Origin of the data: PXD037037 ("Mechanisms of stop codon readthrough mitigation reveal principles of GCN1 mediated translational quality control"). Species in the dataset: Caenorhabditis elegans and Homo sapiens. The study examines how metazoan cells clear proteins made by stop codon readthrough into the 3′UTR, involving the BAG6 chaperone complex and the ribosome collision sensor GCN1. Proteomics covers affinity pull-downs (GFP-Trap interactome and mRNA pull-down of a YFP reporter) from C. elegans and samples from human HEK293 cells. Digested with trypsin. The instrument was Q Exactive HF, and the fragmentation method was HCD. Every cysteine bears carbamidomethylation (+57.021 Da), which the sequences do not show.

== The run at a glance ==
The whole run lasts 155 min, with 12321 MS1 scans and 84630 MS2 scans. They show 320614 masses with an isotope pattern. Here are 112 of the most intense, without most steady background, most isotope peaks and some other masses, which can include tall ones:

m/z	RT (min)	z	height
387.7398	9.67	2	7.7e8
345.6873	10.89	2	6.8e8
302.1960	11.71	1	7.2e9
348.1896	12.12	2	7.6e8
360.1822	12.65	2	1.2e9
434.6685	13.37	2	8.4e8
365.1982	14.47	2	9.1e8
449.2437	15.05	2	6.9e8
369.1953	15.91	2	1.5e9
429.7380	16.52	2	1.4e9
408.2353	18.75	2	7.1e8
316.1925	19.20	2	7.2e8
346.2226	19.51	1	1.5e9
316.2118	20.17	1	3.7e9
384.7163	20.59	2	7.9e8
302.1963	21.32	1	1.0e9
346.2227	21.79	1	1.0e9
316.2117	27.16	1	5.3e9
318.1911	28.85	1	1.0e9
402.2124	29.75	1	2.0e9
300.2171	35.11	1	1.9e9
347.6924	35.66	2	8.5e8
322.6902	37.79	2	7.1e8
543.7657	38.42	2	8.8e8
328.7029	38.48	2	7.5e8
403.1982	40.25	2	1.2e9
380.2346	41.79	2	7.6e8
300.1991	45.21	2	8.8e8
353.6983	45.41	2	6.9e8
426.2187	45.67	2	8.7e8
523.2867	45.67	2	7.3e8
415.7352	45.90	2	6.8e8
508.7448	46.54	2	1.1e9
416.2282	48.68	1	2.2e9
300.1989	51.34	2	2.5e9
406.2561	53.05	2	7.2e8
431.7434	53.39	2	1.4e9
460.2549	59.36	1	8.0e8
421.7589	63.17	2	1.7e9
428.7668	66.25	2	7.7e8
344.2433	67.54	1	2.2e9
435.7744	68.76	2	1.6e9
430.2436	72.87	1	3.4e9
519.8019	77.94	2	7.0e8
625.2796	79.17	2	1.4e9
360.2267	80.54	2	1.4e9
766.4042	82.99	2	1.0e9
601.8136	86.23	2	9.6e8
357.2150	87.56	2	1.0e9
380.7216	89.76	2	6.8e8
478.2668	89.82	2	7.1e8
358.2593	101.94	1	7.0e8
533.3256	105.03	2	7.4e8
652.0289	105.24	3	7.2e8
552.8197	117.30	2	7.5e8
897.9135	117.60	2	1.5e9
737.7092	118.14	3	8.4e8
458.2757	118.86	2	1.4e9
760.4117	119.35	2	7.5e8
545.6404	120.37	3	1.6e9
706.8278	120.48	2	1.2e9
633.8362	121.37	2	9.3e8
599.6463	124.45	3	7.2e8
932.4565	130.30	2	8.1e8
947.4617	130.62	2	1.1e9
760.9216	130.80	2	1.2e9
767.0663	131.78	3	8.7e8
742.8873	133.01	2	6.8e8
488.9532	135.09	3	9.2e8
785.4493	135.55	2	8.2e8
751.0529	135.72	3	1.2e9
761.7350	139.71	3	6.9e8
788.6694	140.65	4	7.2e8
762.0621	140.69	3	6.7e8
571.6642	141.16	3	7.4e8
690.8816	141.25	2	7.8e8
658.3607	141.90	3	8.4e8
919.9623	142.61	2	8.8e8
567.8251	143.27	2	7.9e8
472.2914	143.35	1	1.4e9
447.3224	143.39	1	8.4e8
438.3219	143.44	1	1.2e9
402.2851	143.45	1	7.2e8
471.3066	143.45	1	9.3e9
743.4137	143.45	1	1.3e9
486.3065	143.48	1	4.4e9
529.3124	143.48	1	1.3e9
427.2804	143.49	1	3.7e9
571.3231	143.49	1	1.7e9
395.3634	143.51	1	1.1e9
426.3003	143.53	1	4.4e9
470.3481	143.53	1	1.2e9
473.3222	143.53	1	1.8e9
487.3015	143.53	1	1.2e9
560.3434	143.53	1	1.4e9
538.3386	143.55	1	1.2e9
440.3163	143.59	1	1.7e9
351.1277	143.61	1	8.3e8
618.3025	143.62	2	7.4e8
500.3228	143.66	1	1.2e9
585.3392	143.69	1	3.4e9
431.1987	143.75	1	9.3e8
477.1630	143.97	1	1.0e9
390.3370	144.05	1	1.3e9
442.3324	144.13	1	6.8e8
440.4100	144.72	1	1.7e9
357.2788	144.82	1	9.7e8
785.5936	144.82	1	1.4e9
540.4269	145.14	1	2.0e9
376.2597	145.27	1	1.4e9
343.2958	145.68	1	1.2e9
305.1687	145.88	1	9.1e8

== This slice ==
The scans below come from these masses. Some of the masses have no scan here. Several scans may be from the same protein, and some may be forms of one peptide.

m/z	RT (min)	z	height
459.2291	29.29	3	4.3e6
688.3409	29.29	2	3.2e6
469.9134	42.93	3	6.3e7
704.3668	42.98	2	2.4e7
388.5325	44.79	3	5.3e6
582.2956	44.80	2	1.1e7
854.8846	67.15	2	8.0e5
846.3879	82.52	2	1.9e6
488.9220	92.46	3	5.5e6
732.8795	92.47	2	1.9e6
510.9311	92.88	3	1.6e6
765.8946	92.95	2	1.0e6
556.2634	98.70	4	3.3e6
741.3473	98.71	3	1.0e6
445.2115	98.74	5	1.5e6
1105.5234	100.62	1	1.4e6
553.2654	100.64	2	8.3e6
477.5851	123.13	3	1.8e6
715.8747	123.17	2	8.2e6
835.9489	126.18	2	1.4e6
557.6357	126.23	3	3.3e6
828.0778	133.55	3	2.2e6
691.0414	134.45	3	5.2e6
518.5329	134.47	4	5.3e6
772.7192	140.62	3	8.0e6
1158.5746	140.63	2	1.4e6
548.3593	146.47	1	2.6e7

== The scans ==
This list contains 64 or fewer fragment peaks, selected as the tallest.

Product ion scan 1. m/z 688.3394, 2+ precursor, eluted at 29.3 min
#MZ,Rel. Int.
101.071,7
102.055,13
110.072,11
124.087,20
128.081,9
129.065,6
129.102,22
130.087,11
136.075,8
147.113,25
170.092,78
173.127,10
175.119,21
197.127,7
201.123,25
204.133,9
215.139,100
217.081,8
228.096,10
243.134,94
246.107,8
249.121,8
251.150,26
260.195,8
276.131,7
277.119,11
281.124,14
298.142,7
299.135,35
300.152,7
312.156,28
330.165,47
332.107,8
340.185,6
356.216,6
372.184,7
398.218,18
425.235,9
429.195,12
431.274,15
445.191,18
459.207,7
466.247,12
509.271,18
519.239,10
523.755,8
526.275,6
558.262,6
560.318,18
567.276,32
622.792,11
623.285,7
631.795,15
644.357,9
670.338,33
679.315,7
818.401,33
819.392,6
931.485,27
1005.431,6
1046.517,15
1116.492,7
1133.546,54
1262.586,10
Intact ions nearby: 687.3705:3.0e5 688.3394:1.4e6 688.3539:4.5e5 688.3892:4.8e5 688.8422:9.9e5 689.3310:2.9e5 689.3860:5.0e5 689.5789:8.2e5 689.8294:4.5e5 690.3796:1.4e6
ID: LESDLEEERQK, 99%
From: ELKS/RAB6-interacting/CAST family member 2 (CELE_F20C5.6, G5EFF2)
Labelled peaks:
m/z 215.14: a2
m/z 243.13: b2
m/z 1133.55: y9
m/z 330.17: b3
m/z 818.40: y6
m/z 567.28: y9^2+
m/z 312.16: b3-18
m/z 931.49: y7
m/z 147.11: y1
m/z 129.10: y1-18
m/z 445.19: b4
m/z 560.32: y4
m/z 631.80: y10^2+
m/z 431.27: y3
m/z 1046.52: y8
m/z 102.06: imm(E)
m/z 466.25: y7^2+
m/z 622.79: y10-18^2+
m/z 130.09: y1-17
m/z 1262.59: y10
m/z 523.76: y8^2+
m/z 332.11: internal ESD
m/z 217.08: internal ES
m/z 101.07: imm(Q)
m/z 623.29: y10-17^2+

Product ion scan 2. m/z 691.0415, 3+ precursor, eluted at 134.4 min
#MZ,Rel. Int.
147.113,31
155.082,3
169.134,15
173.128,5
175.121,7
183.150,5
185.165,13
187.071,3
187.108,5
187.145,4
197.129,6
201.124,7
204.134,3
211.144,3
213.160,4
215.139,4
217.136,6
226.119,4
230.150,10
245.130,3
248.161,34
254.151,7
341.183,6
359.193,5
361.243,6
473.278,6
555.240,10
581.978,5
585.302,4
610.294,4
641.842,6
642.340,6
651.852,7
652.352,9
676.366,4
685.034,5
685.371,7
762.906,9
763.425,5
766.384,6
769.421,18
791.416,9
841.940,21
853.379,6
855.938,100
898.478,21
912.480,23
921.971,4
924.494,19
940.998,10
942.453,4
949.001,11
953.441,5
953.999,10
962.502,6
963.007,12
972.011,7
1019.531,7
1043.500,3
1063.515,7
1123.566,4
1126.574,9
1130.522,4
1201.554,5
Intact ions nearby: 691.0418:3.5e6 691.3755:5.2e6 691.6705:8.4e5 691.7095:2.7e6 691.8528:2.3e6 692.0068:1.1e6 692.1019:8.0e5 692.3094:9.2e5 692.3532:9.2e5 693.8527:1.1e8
ID: VIDRLGDEIDRIEGEITK, 99%
From: Proton-coupled zinc antiporter SLC30A9, mitochondrial (slc-30a9, Q3V5J4)
Labelled peaks:
m/z 855.94: b15^2+
m/z 248.16: y2
m/z 147.11: y1
m/z 912.48: b16^2+
m/z 769.42: b7
m/z 185.17: a2
m/z 963.01: b17^2+
m/z 230.15: y2-18
m/z 954.00: b17-18^2+
m/z 791.42: b14^2+
m/z 762.91: b13^2+
m/z 1126.57: b10
m/z 652.35: y11^2+ iso1
m/z 651.85: y11^2+
m/z 685.37: prec-17^3+
m/z 473.28: y8^2+
m/z 642.34: b11^2+ iso1
m/z 361.24: y3
m/z 197.13: internal IT-18
m/z 641.84: b11^2+
m/z 581.98: y15^3+
m/z 685.03: prec-18^3+
m/z 215.14: internal IT
m/z 213.16: b2
m/z 187.15: internal IT-28
m/z 187.07: internal EG

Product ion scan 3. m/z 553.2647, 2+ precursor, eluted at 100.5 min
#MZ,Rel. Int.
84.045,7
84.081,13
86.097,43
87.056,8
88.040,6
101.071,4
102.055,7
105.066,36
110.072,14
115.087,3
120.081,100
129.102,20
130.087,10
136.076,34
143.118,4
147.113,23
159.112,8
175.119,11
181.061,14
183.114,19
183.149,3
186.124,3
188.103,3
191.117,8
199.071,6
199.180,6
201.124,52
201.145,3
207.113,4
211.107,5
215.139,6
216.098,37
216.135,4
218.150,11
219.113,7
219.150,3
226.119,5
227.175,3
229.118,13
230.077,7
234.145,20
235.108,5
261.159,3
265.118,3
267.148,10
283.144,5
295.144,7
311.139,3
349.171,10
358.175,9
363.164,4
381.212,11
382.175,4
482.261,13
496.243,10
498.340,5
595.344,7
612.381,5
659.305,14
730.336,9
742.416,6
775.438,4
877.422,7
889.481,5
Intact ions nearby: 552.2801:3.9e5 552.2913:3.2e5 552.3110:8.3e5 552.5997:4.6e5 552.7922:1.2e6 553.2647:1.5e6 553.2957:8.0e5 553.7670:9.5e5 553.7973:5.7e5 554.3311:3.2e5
ID: EVFAYFDSK, 99%
From: Myosin-2 essential light chain (mlc-5, Q9XVI9)
Labelled peaks:
m/z 120.08: imm(F)
m/z 201.12: a2
m/z 136.08: imm(Y)
m/z 147.11: y1
m/z 129.10: y1-18
m/z 234.15: y2
m/z 659.31: y5
m/z 229.12: b2
m/z 84.08: imm(K-17)
m/z 496.24: y4
m/z 349.17: y3
m/z 130.09: y1-17
m/z 730.34: y6
m/z 358.18: b3-18
m/z 191.12: internal FA-28
m/z 877.42: y7
m/z 219.11: internal FA
m/z 102.06: a1
m/z 84.05: imm(E-18)
m/z 88.04: imm(D)
m/z 235.11: internal AY
m/z 211.11: b2-18
m/z 283.14: internal YF-28
m/z 207.11: internal AY-28
m/z 382.18: internal FAY
m/z 216.14: y2-18
m/z 311.14: internal YF

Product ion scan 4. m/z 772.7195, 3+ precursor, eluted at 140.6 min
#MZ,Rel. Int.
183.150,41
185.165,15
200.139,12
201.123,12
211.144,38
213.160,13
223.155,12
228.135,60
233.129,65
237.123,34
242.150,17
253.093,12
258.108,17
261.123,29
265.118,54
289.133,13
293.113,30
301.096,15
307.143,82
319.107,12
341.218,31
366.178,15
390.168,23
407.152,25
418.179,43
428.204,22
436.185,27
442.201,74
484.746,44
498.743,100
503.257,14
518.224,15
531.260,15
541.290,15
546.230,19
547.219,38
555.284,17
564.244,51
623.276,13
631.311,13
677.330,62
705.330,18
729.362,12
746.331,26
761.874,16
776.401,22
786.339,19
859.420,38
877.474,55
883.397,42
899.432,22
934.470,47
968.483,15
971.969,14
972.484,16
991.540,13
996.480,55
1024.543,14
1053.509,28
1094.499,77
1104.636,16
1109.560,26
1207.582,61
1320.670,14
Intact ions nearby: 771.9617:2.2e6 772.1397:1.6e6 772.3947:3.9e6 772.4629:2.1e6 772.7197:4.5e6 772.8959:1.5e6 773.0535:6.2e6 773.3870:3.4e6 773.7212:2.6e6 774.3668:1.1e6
ID: LPYEQLDHIICGTVIQECK, 99%
From: Probable 3-ketoacyl-CoA thiolase (hadb-1, P34255)
Labelled peaks:
m/z 498.74: b8^2+
m/z 307.14: y2
m/z 1094.50: y9
m/z 233.13: internal PY-28
m/z 677.33: y5
m/z 1207.58: y10
m/z 996.48: b8
m/z 265.12: internal YE-28
m/z 564.24: y4
m/z 934.47: y8
m/z 418.18: y3-18
m/z 183.15: a2
m/z 859.42: b7
m/z 547.22: y4-17
m/z 211.14: b2
m/z 341.22: internal VIQ
m/z 293.11: internal YE
m/z 261.12: internal PY
m/z 1053.51: y17^2+
m/z 436.19: y3
m/z 1109.56: b9
m/z 390.17: internal PYE
m/z 776.40: y6
m/z 546.23: y4-18
m/z 555.28: b9^2+
m/z 258.11: internal EQ
m/z 242.15: internal QL
m/z 761.87: b13-18^2+
m/z 301.10: internal CGT-18
m/z 366.18: internal LDH
m/z 968.48: a8
m/z 185.17: internal VI-28
m/z 518.22: internal PYEQ
m/z 1320.67: y11
m/z 971.97: y16^2+
m/z 503.26: b4
m/z 631.31: b5
m/z 289.13: y2-18
m/z 213.16: internal VI
m/z 319.11: internal CGT
m/z 729.36: y12^2+
m/z 253.09: internal DH
m/z 201.12: internal TV

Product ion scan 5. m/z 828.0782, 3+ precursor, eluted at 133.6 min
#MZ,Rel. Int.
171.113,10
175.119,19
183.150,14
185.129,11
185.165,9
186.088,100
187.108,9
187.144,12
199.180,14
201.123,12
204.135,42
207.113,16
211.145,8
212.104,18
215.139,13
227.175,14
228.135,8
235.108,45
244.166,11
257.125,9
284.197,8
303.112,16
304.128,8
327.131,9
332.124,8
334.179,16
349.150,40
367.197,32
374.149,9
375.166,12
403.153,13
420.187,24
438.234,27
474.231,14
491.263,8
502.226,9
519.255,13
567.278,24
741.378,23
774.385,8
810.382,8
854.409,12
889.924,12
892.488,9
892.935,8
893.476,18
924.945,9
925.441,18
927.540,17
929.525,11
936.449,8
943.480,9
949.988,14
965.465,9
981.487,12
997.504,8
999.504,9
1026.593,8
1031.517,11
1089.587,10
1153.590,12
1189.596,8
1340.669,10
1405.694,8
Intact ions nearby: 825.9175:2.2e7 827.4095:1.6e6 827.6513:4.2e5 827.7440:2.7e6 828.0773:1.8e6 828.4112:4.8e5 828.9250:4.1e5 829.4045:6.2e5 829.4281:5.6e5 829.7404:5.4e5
ID: GQYAVIAACAAGGHGVGM[Oxidation]LIEAYGK selected as M+2, 90%
From: Probable 3-ketoacyl-CoA thiolase (hadb-1, P34255)
Labelled peaks:
m/z 186.09: b2
m/z 204.14: y2
m/z 349.15: b3
m/z 367.20: y3
m/z 438.23: y4
m/z 420.19: b4
m/z 567.28: y5
m/z 925.44: y19^2+ iso1
m/z 334.18: internal YAV
m/z 303.11: internal AAC
m/z 519.26: b5
m/z 981.49: y20^2+
m/z 1153.59: y11
m/z 1089.59: y11-64
m/z 187.11: y2-17
m/z 374.15: internal AACA
m/z 257.13: internal AAGG
m/z 924.95: y19^2+
m/z 502.23: b5-17
m/z 997.50: y9
m/z 892.94: y19-64^2+
m/z 284.20: internal AVI
m/z 332.12: b3-17
m/z 491.26: a5

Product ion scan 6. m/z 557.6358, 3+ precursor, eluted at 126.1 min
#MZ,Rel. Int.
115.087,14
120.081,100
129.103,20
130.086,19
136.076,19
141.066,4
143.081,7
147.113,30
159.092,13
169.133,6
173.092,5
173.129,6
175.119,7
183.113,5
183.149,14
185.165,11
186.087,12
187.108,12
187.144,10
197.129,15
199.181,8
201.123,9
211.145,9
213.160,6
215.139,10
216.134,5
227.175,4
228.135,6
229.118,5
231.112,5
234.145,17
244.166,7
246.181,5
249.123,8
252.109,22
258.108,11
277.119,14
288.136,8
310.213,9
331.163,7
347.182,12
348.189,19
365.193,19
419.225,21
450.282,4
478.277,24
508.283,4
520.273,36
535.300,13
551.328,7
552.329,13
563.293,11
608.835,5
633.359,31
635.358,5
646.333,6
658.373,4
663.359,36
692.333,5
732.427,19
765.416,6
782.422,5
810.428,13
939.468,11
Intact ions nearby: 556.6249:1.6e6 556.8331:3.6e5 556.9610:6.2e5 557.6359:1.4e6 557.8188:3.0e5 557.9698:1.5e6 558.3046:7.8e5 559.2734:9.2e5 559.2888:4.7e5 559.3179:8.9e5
ID: HNLLGQFEVLTANSK, 99%
From: ELKS/RAB6-interacting/CAST family member 2 (CELE_F20C5.6, G5EFF2)
Labelled peaks:
m/z 120.08: imm(F)
m/z 520.27: y5
m/z 663.36: b6
m/z 633.36: y6
m/z 147.11: y1
m/z 478.28: b4
m/z 252.11: b2
m/z 419.23: y4
m/z 129.10: y1-18
m/z 365.19: b3
m/z 348.19: y3
m/z 130.09: y1-17
m/z 732.43: y7
m/z 234.15: y2
m/z 197.13: internal LT-18
m/z 277.12: internal FE
m/z 810.43: b7
m/z 535.30: b5
m/z 186.09: internal GQ
m/z 347.18: b3-18
m/z 185.17: internal VL-28
m/z 939.47: b8
m/z 215.14: internal LT
m/z 187.14: internal LT-28
m/z 201.12: internal EV-28
m/z 199.18: internal LL-28
m/z 249.12: internal FE-28
m/z 331.16: y3-17
m/z 213.16: internal VL
m/z 228.14: internal NL
m/z 646.33: b6-17
m/z 216.13: y2-18
m/z 229.12: internal EV
m/z 173.09: internal TA
m/z 450.28: a4
m/z 227.18: internal LL

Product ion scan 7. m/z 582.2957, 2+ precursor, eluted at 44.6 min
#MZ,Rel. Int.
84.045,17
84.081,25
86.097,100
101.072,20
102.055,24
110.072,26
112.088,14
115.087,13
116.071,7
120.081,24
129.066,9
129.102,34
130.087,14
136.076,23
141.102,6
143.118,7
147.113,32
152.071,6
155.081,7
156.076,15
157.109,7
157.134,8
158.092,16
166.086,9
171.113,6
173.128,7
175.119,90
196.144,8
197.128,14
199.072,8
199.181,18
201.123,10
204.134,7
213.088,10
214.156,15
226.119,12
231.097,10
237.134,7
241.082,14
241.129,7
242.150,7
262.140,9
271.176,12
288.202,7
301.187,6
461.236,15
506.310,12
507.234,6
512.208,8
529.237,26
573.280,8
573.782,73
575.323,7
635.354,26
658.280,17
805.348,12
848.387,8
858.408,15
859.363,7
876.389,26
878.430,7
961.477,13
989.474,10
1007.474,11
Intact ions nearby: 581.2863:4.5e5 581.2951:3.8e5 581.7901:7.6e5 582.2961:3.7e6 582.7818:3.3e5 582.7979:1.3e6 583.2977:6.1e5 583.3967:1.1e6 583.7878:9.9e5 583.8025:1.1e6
ID: REQDEFAIR, 99%
From: Probable 3-ketoacyl-CoA thiolase (hadb-1, P34255)
Labelled peaks:
m/z 86.10: imm(L/I)
m/z 175.12: y1
m/z 573.78: prec-17^2+
m/z 529.24: b4
m/z 635.35: y5
m/z 876.39: b7
m/z 102.06: imm(E)
m/z 120.08: imm(F)
m/z 101.07: imm(Q)
m/z 658.28: b5
m/z 84.05: imm(E-18)
m/z 158.09: y1-17
m/z 461.24: internal EFAI
m/z 112.09: imm(R-17)
m/z 961.48: a8
m/z 271.18: y2-17
m/z 805.35: b6
m/z 506.31: y4
m/z 1007.47: y8
m/z 989.47: b8
m/z 512.21: b4-17
m/z 573.28: prec-18^2+
m/z 848.39: a7
m/z 878.43: y7
m/z 859.36: b7-17
m/z 157.11: y1-18
m/z 288.20: y2

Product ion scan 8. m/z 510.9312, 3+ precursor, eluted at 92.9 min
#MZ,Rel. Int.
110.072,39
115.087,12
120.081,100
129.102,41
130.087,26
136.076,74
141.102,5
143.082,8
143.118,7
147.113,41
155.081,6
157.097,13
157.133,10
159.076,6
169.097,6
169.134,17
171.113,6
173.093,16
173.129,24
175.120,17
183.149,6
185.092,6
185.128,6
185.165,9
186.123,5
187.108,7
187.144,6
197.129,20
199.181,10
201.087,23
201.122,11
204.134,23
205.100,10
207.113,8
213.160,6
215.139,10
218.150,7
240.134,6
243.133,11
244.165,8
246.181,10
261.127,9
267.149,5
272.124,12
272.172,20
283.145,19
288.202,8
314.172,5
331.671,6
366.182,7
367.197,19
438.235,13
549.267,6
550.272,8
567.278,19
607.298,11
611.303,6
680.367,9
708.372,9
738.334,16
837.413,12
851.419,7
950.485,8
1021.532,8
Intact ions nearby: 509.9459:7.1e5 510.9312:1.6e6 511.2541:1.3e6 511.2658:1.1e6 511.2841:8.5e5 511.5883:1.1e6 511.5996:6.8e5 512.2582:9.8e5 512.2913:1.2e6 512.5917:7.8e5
ID: AAGGHGVGMLIEAYGK, 99%
From: Probable 3-ketoacyl-CoA thiolase (hadb-1, P34255)
Labelled peaks:
m/z 136.08: imm(Y)
m/z 147.11: y1
m/z 129.10: y1-18
m/z 110.07: imm(H)
m/z 130.09: y1-17
m/z 204.13: y2
m/z 567.28: y5
m/z 367.20: y3
m/z 738.33: b9
m/z 438.24: y4
m/z 115.09: a2
m/z 607.30: b8
m/z 680.37: y6
m/z 550.27: b7
m/z 143.08: b2
m/z 851.42: b10
m/z 187.11: y2-17
m/z 549.27: y5-18
m/z 314.17: internal IEA
m/z 186.12: y2-18

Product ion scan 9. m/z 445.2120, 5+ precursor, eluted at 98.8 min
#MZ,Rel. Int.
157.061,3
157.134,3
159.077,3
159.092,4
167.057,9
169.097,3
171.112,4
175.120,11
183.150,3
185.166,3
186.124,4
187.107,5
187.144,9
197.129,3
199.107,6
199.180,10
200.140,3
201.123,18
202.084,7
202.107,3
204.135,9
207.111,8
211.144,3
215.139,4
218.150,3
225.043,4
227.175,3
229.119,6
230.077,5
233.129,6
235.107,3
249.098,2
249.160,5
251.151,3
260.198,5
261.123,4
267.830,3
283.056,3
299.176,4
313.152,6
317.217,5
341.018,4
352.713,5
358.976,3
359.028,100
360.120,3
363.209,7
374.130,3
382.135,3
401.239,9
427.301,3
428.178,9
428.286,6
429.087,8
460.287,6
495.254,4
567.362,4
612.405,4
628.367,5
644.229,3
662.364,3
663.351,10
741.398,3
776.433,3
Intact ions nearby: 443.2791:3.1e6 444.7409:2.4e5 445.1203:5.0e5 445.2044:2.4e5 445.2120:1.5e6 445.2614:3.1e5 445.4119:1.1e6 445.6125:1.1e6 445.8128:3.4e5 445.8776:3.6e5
ID: NDSFDEHFDLSNPHHLIGK, 90%
From: Ig-like domain-containing protein (mrps-27, G5ECC9)
Labelled peaks:
m/z 204.14: y2
m/z 401.24: y7^2+
m/z 202.08: a2
m/z 187.11: y2-17
m/z 317.22: y3
m/z 352.71: y6^2+
m/z 230.08: b2
m/z 567.36: y5
m/z 186.12: y2-18
m/z 267.83: y7^3+

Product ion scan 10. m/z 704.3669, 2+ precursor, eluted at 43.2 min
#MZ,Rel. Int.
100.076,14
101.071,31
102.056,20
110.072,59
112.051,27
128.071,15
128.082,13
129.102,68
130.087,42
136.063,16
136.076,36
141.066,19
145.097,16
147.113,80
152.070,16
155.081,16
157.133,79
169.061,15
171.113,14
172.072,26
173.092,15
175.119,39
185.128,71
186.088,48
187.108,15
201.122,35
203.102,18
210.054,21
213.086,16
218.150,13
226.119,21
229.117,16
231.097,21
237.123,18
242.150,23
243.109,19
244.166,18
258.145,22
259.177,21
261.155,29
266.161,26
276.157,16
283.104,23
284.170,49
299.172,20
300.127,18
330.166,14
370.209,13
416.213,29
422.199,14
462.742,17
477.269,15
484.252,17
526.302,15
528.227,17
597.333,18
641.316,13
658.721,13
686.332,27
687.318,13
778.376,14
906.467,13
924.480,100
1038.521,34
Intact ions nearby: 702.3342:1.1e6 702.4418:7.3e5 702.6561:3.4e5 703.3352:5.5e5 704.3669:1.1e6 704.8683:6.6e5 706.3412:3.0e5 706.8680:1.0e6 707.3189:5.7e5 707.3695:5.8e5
ID: ALGQNPTEAEIHK, 99%
From: Myosin-2 essential light chain (mlc-5, Q9XVI9)
Labelled peaks:
m/z 924.48: y8
m/z 147.11: y1
m/z 157.13: a2
m/z 185.13: b2
m/z 129.10: y1-18
m/z 110.07: imm(H)
m/z 284.17: y2
m/z 130.09: y1-17
m/z 1038.52: y9
m/z 101.07: imm(Q)
m/z 266.16: y2-18
m/z 242.15: b3
m/z 102.06: imm(E)
m/z 299.17: internal LGQ
m/z 597.33: y5
m/z 484.25: b5
m/z 462.74: y8^2+
m/z 528.23: internal PTEAE
m/z 526.30: y4
m/z 370.21: b4
m/z 641.32: internal PTEAEI
m/z 906.47: y8-18

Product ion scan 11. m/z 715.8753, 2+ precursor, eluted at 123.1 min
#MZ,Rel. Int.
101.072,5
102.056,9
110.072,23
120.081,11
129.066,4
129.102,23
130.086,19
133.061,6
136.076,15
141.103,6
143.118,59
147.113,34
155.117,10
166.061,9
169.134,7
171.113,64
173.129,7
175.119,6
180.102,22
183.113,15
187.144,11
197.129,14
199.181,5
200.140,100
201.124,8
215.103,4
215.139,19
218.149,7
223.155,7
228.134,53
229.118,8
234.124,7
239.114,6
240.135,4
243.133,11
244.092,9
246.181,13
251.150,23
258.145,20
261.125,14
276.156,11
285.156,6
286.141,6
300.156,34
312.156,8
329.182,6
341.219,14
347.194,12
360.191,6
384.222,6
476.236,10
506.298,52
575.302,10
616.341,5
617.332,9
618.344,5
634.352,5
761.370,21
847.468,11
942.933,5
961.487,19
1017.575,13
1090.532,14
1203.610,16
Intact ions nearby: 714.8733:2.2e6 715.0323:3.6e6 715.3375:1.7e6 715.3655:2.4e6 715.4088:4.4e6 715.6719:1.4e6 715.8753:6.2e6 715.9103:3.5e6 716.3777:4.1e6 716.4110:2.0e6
ID: NILESIGEVEEAK, 99%
From: Ig-like domain-containing protein (mrps-27, G5ECC9)
Labelled peaks:
m/z 200.14: a2
m/z 228.13: b2
m/z 147.11: y1
m/z 129.10: y1-18
m/z 761.37: y7
m/z 258.15: internal SIG
m/z 961.49: y9
m/z 130.09: y1-17
m/z 1203.61: y11
m/z 1090.53: y10
m/z 341.22: b3
m/z 347.19: y3
m/z 575.30: y5
m/z 476.24: y4
m/z 102.06: imm(E)
m/z 201.12: y2-17
m/z 218.15: y2
m/z 286.14: internal GEV
m/z 329.18: y3-18
m/z 240.14: internal SIG-18
Likely also present: AVELGLNVQPYVK (2+, m/z 715.41): b2 171.11, y2 246.18, b3 300.16, y4 506.30, y5 634.35, y7 847.47, y9 1017.58

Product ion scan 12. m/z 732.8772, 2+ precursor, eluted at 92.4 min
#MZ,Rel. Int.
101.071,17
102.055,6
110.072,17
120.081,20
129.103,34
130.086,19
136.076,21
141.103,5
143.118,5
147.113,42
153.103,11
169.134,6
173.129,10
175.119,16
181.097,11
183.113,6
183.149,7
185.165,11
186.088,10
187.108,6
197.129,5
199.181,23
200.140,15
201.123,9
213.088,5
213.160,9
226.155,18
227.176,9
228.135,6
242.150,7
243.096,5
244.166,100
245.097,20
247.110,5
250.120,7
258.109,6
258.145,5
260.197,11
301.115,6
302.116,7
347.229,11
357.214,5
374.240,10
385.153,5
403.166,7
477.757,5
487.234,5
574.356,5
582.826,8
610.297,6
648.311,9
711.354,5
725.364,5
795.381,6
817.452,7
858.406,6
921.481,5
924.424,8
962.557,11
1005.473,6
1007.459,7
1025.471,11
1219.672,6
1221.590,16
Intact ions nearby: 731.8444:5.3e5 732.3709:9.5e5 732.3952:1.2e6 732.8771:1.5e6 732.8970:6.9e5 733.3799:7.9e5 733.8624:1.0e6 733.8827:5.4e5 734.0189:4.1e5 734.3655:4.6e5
ID: GQDPLHFETPVPK, 99%
From: Ribosomal RNA processing protein 1 homolog (rrp-1, Q18674)
Labelled peaks:
m/z 244.17: y2
m/z 147.11: y1
m/z 129.10: y1-18
m/z 120.08: imm(F)
m/z 130.09: y1-17
m/z 226.16: y2-18
m/z 110.07: imm(H)
m/z 101.07: imm(Q)
m/z 1221.59: b11
m/z 1025.47: b9
m/z 186.09: b2
m/z 648.31: b6
m/z 924.42: b8
m/z 582.83: y10^2+
m/z 1007.46: b9-18
m/z 817.45: y7
m/z 102.06: imm(E)
m/z 301.12: b3
m/z 795.38: b7
m/z 477.76: y8^2+
m/z 725.36: internal PLHFET

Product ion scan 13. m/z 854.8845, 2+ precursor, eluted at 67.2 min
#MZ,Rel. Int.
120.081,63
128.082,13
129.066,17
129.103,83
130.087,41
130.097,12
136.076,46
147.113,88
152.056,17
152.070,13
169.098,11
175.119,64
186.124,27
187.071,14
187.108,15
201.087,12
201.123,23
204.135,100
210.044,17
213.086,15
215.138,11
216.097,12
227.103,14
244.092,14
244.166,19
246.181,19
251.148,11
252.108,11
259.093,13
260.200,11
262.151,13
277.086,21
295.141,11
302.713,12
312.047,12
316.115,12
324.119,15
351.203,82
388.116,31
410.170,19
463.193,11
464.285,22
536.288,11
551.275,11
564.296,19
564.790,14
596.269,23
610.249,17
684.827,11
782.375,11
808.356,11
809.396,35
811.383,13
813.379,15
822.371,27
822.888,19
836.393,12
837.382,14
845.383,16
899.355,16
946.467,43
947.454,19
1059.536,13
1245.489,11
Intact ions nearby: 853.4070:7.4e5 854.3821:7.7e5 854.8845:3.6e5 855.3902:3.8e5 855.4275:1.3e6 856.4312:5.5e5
ID: EEM[Oxidation]ENIHSEEIFGK selected as M+1, 99%
From: ELKS/RAB6-interacting/CAST family member 2 (CELE_F20C5.6, G5EFF2)
Labelled peaks:
m/z 204.14: y2
m/z 147.11: y1
m/z 129.10: y1-18
m/z 351.20: y3
m/z 120.08: imm(F)
m/z 946.47: y8
m/z 130.09: y1-17
m/z 809.40: y7
m/z 388.12: b3-18
m/z 186.12: y2-18
m/z 464.29: y4
m/z 899.36: b7
m/z 845.38: prec-18^2+
m/z 187.11: y2-17
m/z 259.09: b2
m/z 1059.54: y9

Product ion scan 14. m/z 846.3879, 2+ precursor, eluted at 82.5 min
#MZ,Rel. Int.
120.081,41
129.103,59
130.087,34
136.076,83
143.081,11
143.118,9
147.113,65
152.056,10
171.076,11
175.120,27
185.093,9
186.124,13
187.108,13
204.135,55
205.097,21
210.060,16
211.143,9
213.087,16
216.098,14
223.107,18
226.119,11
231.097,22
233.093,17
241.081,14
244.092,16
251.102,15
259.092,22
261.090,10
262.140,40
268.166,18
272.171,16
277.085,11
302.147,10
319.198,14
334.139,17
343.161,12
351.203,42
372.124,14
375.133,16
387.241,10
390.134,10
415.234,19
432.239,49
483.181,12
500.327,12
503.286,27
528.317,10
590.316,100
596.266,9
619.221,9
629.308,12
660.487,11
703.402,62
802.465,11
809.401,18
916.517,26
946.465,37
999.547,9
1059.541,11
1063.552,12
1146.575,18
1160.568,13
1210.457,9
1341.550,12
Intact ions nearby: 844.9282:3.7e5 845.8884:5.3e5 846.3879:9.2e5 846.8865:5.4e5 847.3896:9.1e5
ID: EEMENIHSEEIFGK, 99%
From: ELKS/RAB6-interacting/CAST family member 2 (CELE_F20C5.6, G5EFF2)
Labelled peaks:
m/z 147.11: y1
m/z 129.10: y1-18
m/z 204.14: y2
m/z 351.20: y3
m/z 120.08: imm(F)
m/z 946.47: y8
m/z 130.09: y1-17
m/z 231.10: a2
m/z 259.09: b2
m/z 809.40: y7
m/z 375.13: internal MEN
m/z 372.12: b3-18
m/z 241.08: b2-18
m/z 186.12: y2-18
m/z 187.11: y2-17
m/z 1341.55: b11
m/z 483.18: internal HSEE
m/z 1059.54: y9
m/z 390.13: b3
m/z 1210.46: b10-18

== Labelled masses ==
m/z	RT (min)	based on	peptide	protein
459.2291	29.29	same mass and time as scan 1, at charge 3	LESDLEEERQK	ELKS/RAB6-interacting/CAST family member 2 (G5EFF2)
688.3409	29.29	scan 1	LESDLEEERQK	ELKS/RAB6-interacting/CAST family member 2 (G5EFF2)
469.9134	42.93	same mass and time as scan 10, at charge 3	ALGQNPTEAEIHK	mlc-5
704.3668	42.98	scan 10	ALGQNPTEAEIHK	mlc-5
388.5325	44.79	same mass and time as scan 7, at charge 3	REQDEFAIR	hadb-1
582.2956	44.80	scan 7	REQDEFAIR	hadb-1
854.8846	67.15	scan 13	EEM[Oxidation]ENIHSEEIFGK selected as M+1	ELKS/RAB6-interacting/CAST family member 2 (G5EFF2)
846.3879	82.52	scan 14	EEMENIHSEEIFGK	ELKS/RAB6-interacting/CAST family member 2 (G5EFF2)
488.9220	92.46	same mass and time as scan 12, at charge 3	GQDPLHFETPVPK	rrp-1
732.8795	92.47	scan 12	GQDPLHFETPVPK	rrp-1
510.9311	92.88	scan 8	AAGGHGVGMLIEAYGK	hadb-1
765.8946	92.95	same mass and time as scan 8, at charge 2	AAGGHGVGMLIEAYGK	hadb-1
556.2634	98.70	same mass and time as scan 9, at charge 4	NDSFDEHFDLSNPHHLIGK	mrps-27
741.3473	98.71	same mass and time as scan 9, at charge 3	NDSFDEHFDLSNPHHLIGK	mrps-27
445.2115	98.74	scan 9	NDSFDEHFDLSNPHHLIGK	mrps-27
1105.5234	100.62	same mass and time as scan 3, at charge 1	EVFAYFDSK	mlc-5
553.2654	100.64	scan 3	EVFAYFDSK	mlc-5
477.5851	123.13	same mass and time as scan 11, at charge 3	NILESIGEVEEAK	mrps-27
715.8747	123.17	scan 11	NILESIGEVEEAK	mrps-27
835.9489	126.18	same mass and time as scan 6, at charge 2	HNLLGQFEVLTANSK	ELKS/RAB6-interacting/CAST family member 2 (G5EFF2)
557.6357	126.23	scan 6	HNLLGQFEVLTANSK	ELKS/RAB6-interacting/CAST family member 2 (G5EFF2)
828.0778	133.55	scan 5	GQYAVIAACAAGGHGVGM[Oxidation]LIEAYGK selected as M+2	hadb-1
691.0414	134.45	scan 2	VIDRLGDEIDRIEGEITK	slc-30a9
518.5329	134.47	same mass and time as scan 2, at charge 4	VIDRLGDEIDRIEGEITK	slc-30a9
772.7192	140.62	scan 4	LPYEQLDHIICGTVIQECK	hadb-1
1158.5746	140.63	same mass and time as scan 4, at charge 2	LPYEQLDHIICGTVIQECK	hadb-1
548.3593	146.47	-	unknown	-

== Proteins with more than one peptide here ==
- Scans 1, 6, 13 and 14: 3 peptides of ELKS/RAB6-interacting/CAST family member 2 (CELE_F20C5.6, G5EFF2). These scans cover residues 108-121, 174-184 and 234-248 of its 348 residues.
- Scans 3 and 10: 2 peptides of Myosin-2 essential light chain (mlc-5, Q9XVI9). These scans cover residues 9-17 and 33-45 of its 142 residues.
- Scans 4, 5, 7 and 8: 4 peptides of Probable 3-ketoacyl-CoA thiolase (hadb-1, P34255). These scans cover residues 65-83, 211-219 and 424-448 of its 448 residues.
- Scans 9 and 11: 2 peptides of Ig-like domain-containing protein (mrps-27, G5ECC9). These scans cover residues 225-243 and 307-319 of its 424 residues.